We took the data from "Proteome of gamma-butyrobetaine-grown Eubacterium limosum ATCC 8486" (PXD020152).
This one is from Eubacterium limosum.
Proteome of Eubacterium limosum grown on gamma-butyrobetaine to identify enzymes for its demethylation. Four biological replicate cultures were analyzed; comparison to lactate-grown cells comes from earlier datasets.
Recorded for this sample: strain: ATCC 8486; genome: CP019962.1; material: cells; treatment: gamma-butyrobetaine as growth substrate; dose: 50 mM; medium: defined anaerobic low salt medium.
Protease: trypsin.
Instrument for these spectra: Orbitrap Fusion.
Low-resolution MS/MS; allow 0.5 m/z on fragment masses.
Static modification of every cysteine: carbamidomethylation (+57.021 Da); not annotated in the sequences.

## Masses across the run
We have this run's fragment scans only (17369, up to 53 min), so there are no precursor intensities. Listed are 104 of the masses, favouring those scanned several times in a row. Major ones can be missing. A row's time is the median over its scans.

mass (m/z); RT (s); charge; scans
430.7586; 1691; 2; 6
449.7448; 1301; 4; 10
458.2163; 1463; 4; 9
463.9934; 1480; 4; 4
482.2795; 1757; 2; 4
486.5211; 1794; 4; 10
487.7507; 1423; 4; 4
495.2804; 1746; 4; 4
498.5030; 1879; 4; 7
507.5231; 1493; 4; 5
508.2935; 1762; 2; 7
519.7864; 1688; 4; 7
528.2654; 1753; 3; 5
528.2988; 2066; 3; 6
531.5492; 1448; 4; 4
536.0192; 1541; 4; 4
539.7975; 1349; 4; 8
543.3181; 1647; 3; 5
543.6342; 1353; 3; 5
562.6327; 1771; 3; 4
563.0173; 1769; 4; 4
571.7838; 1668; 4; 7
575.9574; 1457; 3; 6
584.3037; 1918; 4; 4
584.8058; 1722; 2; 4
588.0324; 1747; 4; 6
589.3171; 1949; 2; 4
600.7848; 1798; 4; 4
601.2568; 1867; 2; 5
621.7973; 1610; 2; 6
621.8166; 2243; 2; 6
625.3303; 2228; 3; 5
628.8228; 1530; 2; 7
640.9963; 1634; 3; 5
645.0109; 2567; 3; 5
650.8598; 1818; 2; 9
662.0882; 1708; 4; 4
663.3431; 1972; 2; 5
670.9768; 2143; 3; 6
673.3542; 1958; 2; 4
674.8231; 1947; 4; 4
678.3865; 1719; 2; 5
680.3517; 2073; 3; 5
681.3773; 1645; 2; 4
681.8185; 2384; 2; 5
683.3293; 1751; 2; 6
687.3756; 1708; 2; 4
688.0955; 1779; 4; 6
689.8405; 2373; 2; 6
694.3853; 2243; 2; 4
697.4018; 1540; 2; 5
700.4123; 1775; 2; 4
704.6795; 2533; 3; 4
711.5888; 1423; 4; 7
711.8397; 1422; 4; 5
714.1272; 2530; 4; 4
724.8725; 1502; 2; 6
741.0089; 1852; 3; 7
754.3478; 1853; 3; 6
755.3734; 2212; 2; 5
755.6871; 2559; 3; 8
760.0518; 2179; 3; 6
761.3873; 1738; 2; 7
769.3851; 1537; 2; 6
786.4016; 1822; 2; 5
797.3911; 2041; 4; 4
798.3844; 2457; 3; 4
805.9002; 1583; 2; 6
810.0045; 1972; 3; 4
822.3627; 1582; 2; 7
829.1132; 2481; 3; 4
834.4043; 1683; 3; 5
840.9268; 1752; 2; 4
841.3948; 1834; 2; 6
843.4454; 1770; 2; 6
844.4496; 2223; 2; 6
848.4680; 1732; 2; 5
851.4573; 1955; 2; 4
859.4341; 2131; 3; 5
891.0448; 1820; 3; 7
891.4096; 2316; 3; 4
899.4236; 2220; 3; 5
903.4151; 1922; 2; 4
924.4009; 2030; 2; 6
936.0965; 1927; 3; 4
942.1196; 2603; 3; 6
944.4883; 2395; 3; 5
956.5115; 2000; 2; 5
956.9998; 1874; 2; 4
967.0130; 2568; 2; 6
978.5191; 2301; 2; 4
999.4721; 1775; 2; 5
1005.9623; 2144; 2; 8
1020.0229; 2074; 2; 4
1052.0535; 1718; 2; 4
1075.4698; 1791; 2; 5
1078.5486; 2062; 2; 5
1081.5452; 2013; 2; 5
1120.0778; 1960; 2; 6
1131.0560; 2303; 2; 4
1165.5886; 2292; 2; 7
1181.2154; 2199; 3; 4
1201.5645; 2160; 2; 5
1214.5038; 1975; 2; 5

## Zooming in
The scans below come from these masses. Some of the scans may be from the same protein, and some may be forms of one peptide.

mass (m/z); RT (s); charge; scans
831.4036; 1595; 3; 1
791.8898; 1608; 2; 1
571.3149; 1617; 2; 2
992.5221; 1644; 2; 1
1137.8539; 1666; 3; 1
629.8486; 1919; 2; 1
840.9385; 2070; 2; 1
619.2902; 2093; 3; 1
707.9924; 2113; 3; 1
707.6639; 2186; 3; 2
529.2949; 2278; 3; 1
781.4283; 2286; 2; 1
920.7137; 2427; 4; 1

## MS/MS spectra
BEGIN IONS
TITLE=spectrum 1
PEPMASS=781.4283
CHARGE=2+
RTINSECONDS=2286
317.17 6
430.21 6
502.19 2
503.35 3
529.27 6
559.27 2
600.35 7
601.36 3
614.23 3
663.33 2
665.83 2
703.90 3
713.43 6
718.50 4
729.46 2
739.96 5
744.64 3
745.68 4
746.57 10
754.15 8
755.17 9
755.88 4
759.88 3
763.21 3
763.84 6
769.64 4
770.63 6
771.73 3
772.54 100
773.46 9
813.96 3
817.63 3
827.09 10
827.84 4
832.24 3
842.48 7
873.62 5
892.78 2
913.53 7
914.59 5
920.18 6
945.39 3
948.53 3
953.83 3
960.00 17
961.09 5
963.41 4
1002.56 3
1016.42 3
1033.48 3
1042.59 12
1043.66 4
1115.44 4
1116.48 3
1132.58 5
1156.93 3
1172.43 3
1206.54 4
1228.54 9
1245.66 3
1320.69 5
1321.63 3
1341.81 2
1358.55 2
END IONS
Peak labels:
317.17  y(3)
430.21  y(4)
529.27  y(5)
600.35  y(6)
713.43  y(7)
842.48  y(8)
913.53  y(9)
1042.59  y(10)
1320.69  y(12)
1033.48  b(9)
1132.58  b(10)
1245.66  b(11)
502.19  b(4)-H2O
832.24  b(7)-NH3
945.39  b(8)-NH3
1016.42  b(9)-NH3
1115.44  b(10)-NH3
1228.54  b(11)-NH3
772.54  parent-H2O++
601.36  y(6) isotope
914.59  y(9) isotope
1043.66  y(10) isotope
1116.48  b(10)-NH3 isotope
1321.63  y(12) isotope
Peptide candidates:
- QIDYEAELAVIIGK | 0.99
Protein: Hydrolase (B2M23_05780, A0AAC9W2F5)

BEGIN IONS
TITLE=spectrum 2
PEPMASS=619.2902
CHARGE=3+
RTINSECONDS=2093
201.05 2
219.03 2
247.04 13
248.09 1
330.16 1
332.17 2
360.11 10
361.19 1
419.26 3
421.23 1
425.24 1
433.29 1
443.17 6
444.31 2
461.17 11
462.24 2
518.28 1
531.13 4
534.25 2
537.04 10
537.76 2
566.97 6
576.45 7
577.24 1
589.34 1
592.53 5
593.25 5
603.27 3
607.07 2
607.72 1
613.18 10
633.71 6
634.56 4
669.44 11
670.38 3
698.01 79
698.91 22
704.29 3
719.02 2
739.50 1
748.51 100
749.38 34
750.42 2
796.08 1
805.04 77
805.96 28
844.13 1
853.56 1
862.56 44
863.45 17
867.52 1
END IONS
Peak labels: no ion series assigned
Peptide candidates: not identified

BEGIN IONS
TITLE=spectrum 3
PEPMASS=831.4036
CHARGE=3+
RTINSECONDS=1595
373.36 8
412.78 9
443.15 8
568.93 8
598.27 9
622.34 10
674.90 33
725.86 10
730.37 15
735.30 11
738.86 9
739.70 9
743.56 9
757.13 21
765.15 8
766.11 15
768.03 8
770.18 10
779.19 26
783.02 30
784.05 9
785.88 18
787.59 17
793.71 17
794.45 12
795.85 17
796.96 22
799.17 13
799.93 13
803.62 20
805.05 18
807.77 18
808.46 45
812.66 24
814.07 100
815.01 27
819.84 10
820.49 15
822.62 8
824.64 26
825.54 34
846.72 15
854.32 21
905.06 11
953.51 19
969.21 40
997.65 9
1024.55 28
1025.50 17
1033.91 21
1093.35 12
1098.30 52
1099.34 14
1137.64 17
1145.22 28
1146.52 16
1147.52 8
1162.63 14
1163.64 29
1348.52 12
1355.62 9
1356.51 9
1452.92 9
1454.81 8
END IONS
Peak labels:
373.36  y(3)
598.27  y(5)
824.64  y(7)
412.78  y(7)++
953.51  y(8)
1024.55  y(9)
1137.64  y(10)
738.86  y(13)++
803.62  y(14)++
854.32  y(15)++
969.21  y(17)++
1033.91  y(18)++
1098.30  y(19)++
1162.63  y(20)++
1355.62  b(12)
735.30  b(13)++
725.86  b(13)-H2O++
825.54  parent-H2O+++
1025.50  y(9) isotope
1356.51  b(12) isotope
Peptide candidates:
- APEEEETTEEPILAEPEPKPEK | 0.99
Protein: Dihydrolipoamide acetyltransferase component of pyruvate dehydrogenase complex (B2M23_13210, A0AAC9W3U6)

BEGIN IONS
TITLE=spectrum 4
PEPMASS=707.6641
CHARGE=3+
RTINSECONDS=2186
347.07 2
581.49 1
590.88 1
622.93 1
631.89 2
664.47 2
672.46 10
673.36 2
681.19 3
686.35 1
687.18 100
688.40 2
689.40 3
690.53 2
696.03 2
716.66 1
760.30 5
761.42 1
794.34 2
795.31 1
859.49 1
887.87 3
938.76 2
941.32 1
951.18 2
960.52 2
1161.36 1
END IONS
Peak labels:
689.40  y(6)
760.30  y(7)
960.52  y(9)
664.47  y(12)++
681.19  b(6)
794.34  b(7)
887.87  b(16)++
672.46  b(12)-H2O++ or y(6)-NH3
761.42  y(7) isotope
795.31  b(7) isotope
Peptide candidates:
- SDAEDYIFGYTVANDITAR | 0.90
Protein: Hydrolase (B2M23_05780, A0AAC9W2F5)

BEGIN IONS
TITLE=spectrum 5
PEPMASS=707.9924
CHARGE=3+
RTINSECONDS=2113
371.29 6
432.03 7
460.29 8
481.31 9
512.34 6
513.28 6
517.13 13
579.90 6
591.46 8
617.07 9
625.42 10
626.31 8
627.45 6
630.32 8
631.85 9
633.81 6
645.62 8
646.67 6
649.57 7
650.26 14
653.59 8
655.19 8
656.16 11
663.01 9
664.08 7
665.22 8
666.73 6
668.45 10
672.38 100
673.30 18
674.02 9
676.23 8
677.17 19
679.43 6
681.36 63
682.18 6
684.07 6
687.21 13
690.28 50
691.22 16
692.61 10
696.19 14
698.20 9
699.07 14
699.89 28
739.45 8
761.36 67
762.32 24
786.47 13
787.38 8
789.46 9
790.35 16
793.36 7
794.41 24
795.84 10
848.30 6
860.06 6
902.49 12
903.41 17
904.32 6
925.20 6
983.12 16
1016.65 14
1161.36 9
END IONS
Peak labels:
460.29  y(4)
690.28  y(6)
761.36  y(7)
481.31  y(9)++
591.46  y(11)++
665.22  y(12)++
925.20  y(16)++
794.41  b(7)
1161.36  b(10)
631.85  b(11)++
672.38  b(12)-H2O++ or y(6)-H2O
681.36  b(6) or b(12)++
691.22  y(6) isotope
762.32  y(7) isotope
Peptide candidates:
- SDAEDYIFGYTVAN(deam)DITAR | 0.95
Protein: Hydrolase (B2M23_05780, A0AAC9W2F5)

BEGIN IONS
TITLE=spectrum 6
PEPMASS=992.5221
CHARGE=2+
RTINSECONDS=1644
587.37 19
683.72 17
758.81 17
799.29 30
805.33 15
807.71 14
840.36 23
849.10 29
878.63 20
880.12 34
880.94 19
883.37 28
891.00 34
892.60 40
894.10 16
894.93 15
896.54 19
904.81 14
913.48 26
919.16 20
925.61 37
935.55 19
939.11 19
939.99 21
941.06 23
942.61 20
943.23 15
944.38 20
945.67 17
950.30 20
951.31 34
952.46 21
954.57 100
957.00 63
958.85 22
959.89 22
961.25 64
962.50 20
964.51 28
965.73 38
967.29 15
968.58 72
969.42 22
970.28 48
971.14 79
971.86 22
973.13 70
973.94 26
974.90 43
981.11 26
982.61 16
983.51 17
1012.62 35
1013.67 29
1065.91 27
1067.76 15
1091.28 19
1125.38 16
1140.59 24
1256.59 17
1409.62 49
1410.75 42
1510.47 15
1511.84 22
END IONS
Peak labels:
954.57  y(9)
1140.59  y(11)
1409.62  y(14)
849.10  y(17)++
892.60  y(18)++
1256.59  b(13)
913.48  b(10)-H2O
983.51  parent-H2O++
1410.75  y(14) isotope
Peptide candidates:
- LSSSVTGPDSVILSHANATK | 0.99
Protein: Hydrolase (B2M23_05780, A0AAC9W2F5)

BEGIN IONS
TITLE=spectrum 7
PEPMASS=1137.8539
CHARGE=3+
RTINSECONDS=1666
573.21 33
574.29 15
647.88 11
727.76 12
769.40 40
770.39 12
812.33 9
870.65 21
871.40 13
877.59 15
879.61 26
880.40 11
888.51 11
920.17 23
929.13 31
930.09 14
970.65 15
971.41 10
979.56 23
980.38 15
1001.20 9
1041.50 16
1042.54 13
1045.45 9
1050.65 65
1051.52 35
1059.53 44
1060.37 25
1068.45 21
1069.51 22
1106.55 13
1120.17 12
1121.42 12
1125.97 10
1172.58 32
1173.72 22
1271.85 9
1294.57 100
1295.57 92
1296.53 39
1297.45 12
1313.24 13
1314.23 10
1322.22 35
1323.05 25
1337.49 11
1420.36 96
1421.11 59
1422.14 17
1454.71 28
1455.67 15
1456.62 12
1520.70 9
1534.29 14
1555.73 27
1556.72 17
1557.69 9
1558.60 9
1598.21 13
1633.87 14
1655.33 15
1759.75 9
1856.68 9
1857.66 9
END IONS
Peak labels:
573.21  y(5)
769.40  y(7)
1068.45  y(10)
1294.57  y(12)
647.88  y(12)++
1454.71  y(13)
1555.73  y(14)
877.59  y(16)++
1106.55  y(20)++
1534.29  y(27)++
879.61  b(15)++
1856.68  b(16)
929.13  b(16)++
979.56  b(17)++
1059.53  b(18)++
1172.58  b(20)++
1271.85  b(22)++
1322.22  b(23)++
1420.36  b(25)++
970.65  b(17)-H2O++
1313.24  b(23)-H2O++
870.65  b(15)-H2O++ or y(8)
574.29  y(5) isotope
770.39  y(7) isotope
1295.57  y(12) isotope
1455.67  y(13) isotope
1556.72  y(14) isotope
1857.66  b(16) isotope
Peptide candidates:
- EQSEPDNRDEEESIVVTCPEPTTPVPEEAK | 0.90
Protein: Dihydrolipoamide acetyltransferase component of pyruvate dehydrogenase complex (B2M23_13210, A0AAC9W3U6)

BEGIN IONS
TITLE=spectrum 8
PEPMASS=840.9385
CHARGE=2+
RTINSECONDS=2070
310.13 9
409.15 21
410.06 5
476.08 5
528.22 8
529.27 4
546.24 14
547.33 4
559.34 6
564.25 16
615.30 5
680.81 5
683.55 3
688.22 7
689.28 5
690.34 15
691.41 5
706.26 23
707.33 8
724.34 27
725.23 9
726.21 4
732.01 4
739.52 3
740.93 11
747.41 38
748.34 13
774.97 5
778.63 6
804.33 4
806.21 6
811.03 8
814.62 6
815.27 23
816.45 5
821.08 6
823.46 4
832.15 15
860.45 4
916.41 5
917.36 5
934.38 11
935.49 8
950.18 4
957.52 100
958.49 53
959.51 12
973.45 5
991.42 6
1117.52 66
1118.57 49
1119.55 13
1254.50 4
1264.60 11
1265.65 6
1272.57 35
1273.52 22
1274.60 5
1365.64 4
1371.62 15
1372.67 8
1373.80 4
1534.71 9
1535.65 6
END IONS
Peak labels:
310.13  y(2)
409.15  y(3)
690.34  y(6)
747.41  y(7)
860.45  y(8)
957.52  y(9)
1117.52  y(10)
559.34  y(10)++
1264.60  y(11)
1365.64  y(12)
683.55  y(12)++
740.93  y(13)++
564.25  b(5)
724.34  b(6)
934.38  b(8)
991.42  b(9)
1272.57  b(12)
1371.62  b(13)
1534.71  b(14)
546.24  b(5)-H2O
706.26  b(6)-H2O
916.41  b(8)-H2O
917.36  b(8)-NH3
973.45  b(9)-H2O
1254.50  b(12)-H2O
832.15  parent-H2O++
410.06  y(3) isotope
547.33  b(5)-H2O isotope
691.41  y(6) isotope
707.33  b(6)-H2O isotope
725.23  b(6) isotope
748.34  y(7) isotope
935.49  b(8) isotope
958.49  y(9) isotope
1118.57  y(10) isotope
1265.65  y(11) isotope
1273.52  b(12) isotope
1372.67  b(13) isotope
1535.65  b(14) isotope
Peptide candidates:
- SLDTFCPLGPAIVYK | 0.99
Protein: Hydrolase (B2M23_05780, A0AAC9W2F5)

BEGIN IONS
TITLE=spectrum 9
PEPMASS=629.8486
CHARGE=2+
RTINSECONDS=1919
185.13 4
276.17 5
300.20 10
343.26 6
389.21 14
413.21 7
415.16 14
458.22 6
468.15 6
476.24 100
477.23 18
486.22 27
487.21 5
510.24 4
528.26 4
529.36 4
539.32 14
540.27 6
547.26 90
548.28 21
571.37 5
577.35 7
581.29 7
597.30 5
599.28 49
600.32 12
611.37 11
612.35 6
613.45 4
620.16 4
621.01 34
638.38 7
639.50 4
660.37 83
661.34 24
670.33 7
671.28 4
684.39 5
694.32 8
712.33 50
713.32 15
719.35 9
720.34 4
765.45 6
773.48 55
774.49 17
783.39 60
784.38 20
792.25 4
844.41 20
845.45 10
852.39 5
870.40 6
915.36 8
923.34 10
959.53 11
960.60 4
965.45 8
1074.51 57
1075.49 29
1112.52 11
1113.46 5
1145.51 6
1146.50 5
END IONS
Peak labels:
276.17  y(2)
389.21  y(3)
476.24  y(4)
547.26  y(5)
660.37  y(6)
773.48  y(7)
844.41  y(8)
959.53  y(9)
1074.51  y(10)
1145.51  y(11)
185.13  b(2)
300.20  b(3)
415.16  b(4)
486.22  b(5)
599.28  b(6)
712.33  b(7)
783.39  b(8)
870.40  b(9)
1112.52  b(11)
468.15  b(5)-H2O
581.29  b(6)-H2O
694.32  b(7)-H2O
765.45  b(8)-H2O
852.39  b(9)-H2O
965.45  b(10)-H2O
571.37  a(6)
684.39  a(7)
621.01  parent-H2O++
477.23  y(4) isotope
487.21  b(5) isotope
548.28  y(5) isotope
600.32  b(6) isotope
661.34  y(6) isotope
713.32  b(7) isotope
774.49  y(7) isotope
784.38  b(8) isotope
845.45  y(8) isotope
960.60  y(9) isotope
1075.49  y(10) isotope
1113.46  b(11) isotope
1146.50  y(11) isotope
Peptide candidates:
- LADDALIASIEK | 0.99
Protein: Hydrolase (B2M23_05780, A0AAC9W2F5)

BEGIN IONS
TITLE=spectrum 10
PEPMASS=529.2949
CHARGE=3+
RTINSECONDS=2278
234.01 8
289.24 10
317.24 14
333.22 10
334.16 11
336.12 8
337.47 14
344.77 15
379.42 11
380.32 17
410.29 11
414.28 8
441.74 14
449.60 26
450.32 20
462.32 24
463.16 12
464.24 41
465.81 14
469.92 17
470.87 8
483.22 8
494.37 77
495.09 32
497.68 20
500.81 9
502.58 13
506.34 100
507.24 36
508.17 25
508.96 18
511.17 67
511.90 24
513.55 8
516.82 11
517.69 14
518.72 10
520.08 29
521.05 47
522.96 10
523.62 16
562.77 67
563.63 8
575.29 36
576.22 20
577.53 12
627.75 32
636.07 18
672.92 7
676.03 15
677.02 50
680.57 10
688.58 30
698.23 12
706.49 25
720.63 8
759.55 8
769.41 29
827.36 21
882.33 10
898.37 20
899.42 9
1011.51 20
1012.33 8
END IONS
Peak labels:
234.01  y(2)
333.22  y(3)
462.32  y(4)
575.29  y(5)
344.77  y(6)++
759.55  y(7)
380.32  y(7)++
672.92  y(12)++
827.36  b(7)
414.28  b(7)++
898.37  b(8)
449.60  b(8)++
1011.51  b(9)
506.34  b(9)++
562.77  b(10)++
627.75  b(11)++
677.02  b(12)++
720.63  b(13)++
899.42  b(8) isotope
1012.33  b(9) isotope
Peptide candidates:
- IQVEDIEALLEVSK | 0.99
Protein: Dihydrolipoamide acetyltransferase component of pyruvate dehydrogenase complex (B2M23_13210, A0AAC9W3U6)

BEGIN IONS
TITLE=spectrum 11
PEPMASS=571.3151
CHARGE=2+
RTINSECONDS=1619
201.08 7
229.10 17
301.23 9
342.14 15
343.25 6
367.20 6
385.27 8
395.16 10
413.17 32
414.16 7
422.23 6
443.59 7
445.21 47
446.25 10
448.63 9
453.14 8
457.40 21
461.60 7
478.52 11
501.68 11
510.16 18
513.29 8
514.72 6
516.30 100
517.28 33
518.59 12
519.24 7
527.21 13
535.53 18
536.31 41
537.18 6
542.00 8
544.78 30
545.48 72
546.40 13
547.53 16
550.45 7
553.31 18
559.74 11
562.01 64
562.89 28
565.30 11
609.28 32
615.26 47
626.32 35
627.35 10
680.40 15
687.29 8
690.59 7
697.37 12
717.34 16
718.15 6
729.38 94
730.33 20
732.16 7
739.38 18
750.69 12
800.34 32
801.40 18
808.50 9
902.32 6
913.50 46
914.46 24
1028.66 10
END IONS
Peak labels:
301.23  y(3)
445.21  y(5)
516.30  y(6)
615.26  y(7)
729.38  y(8)
800.34  y(9)
913.50  y(10)
457.40  y(10)++
1028.66  y(11)
514.72  y(11)++
229.10  b(2)
342.14  b(3)
413.17  b(4)
527.21  b(5)
626.32  b(6)
697.37  b(7)
395.16  b(4)-H2O
510.16  b(5)-NH3
609.28  b(6)-NH3
680.40  b(7)-NH3
201.08  a(2)
385.27  a(4)
562.01  parent-H2O++
414.16  b(4) isotope
446.25  y(5) isotope
517.28  y(6) isotope
627.35  b(6) isotope
730.33  y(8) isotope
801.40  y(9) isotope
914.46  y(10) isotope
Peptide candidates:
- IDLANVAGSGPK | 0.99
Protein: Dihydrolipoamide acetyltransferase component of pyruvate dehydrogenase complex (B2M23_13210, A0AAC9W3U6)

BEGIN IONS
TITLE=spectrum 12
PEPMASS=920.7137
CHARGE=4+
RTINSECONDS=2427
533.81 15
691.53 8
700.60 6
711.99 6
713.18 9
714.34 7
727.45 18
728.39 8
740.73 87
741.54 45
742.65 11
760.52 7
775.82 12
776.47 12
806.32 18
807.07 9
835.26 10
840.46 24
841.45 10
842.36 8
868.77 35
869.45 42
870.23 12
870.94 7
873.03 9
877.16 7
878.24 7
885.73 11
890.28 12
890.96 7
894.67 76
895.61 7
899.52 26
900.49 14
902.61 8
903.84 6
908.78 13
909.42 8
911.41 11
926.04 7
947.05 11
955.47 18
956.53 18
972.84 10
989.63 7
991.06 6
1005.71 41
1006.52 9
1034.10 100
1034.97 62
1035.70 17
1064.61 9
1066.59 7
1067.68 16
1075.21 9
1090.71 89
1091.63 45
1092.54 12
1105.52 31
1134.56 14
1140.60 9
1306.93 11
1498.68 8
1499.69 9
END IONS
Peak labels:
840.46  y(7)
1066.59  y(9)
533.81  y(9)++
711.99  y(12)++
775.82  y(14)++
868.77  y(16)++
1005.71  y(18)++
1034.10  y(19)++
1090.71  y(20)++
727.45  y(20)+++
760.52  y(21)+++
908.78  y(25)+++
1075.21  y(30)+++
713.18  b(6)
955.47  b(8)
1498.68  b(13)
1064.61  b(19)++
1306.93  b(24)++
991.06  b(18)-H2O++
841.45  y(7) isotope
1499.69  b(13) isotope
Peptide candidates:
- YYETGVELPVFTVIGCIGEAGEQVPEHQTVSLR with an M+2 precursor | 0.90
Protein: Dihydrolipoamide acetyltransferase component of pyruvate dehydrogenase complex (B2M23_13210, A0AAC9W3U6)

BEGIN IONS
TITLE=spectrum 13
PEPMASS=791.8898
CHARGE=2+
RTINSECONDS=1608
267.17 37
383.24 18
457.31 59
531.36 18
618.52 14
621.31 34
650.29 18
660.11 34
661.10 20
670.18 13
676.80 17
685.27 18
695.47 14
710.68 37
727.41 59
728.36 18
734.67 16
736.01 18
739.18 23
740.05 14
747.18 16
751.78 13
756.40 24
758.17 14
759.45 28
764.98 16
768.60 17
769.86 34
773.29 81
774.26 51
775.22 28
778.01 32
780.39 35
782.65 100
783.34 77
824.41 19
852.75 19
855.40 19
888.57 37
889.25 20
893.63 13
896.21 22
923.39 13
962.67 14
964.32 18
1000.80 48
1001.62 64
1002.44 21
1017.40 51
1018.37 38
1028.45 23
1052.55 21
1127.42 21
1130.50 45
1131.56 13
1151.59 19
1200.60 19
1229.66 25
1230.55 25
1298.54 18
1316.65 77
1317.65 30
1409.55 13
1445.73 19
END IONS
Peak labels:
531.36  y(4)
660.11  y(5)
759.45  y(6)
888.57  y(7)
1017.40  y(8)
1130.50  y(9)
1229.66  y(10)
1316.65  y(11)
1445.73  y(12)
267.17  b(2)
695.47  b(6)
824.41  b(7)
923.39  b(8)
1052.55  b(9)
1151.59  b(10)
782.65  parent-H2O++
1018.37  y(8) isotope
1131.56  y(9) isotope
1317.65  y(11) isotope
Peptide candidates:
- HESVIEEVEVQER | 0.99
Protein: Dihydrolipoamide acetyltransferase component of pyruvate dehydrogenase complex (B2M23_13210, A0AAC9W3U6)

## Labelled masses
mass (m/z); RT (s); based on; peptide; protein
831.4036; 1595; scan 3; APEEEETTEEPILAEPEPKPEK; Dihydrolipoamide acetyltransferase component of pyruvate dehydrogenase complex (A0AAC9W3U6)
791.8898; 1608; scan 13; HESVIEEVEVQER; Dihydrolipoamide acetyltransferase component of pyruvate dehydrogenase complex (A0AAC9W3U6)
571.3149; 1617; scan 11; IDLANVAGSGPK; Dihydrolipoamide acetyltransferase component of pyruvate dehydrogenase complex (A0AAC9W3U6)
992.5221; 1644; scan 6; LSSSVTGPDSVILSHANATK; Hydrolase (A0AAC9W2F5)
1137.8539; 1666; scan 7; EQSEPDNRDEEESIVVTCPEPTTPVPEEAK; Dihydrolipoamide acetyltransferase component of pyruvate dehydrogenase complex (A0AAC9W3U6)
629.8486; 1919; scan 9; LADDALIASIEK; Hydrolase (A0AAC9W2F5)
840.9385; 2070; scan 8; SLDTFCPLGPAIVYK; Hydrolase (A0AAC9W2F5)
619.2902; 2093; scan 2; unknown; -
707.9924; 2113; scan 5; SDAEDYIFGYTVAN(deam)DITAR; Hydrolase (A0AAC9W2F5)
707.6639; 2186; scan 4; SDAEDYIFGYTVANDITAR; Hydrolase (A0AAC9W2F5)
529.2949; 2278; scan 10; IQVEDIEALLEVSK; Dihydrolipoamide acetyltransferase component of pyruvate dehydrogenase complex (A0AAC9W3U6)
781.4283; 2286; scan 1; QIDYEAELAVIIGK; Hydrolase (A0AAC9W2F5)
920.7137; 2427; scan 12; YYETGVELPVFTVIGCIGEAGEQVPEHQTVSLR with an M+2 precursor; Dihydrolipoamide acetyltransferase component of pyruvate dehydrogenase complex (A0AAC9W3U6)

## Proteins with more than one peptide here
- Scans 1, 4, 5, 6, 8 and 9: 5 peptides of Hydrolase (B2M23_05780, A0AAC9W2F5). These scans cover residues 48-59, 120-153, 161-179 and 193-207 of its 297 residues.
- Scans 3, 7, 10, 11, 12 and 13: 6 peptides of Dihydrolipoamide acetyltransferase component of pyruvate dehydrogenase complex (B2M23_13210, A0AAC9W3U6). These scans cover residues 60-92, 142-153, 156-169, 322-356 and 359-388 of its 625 residues.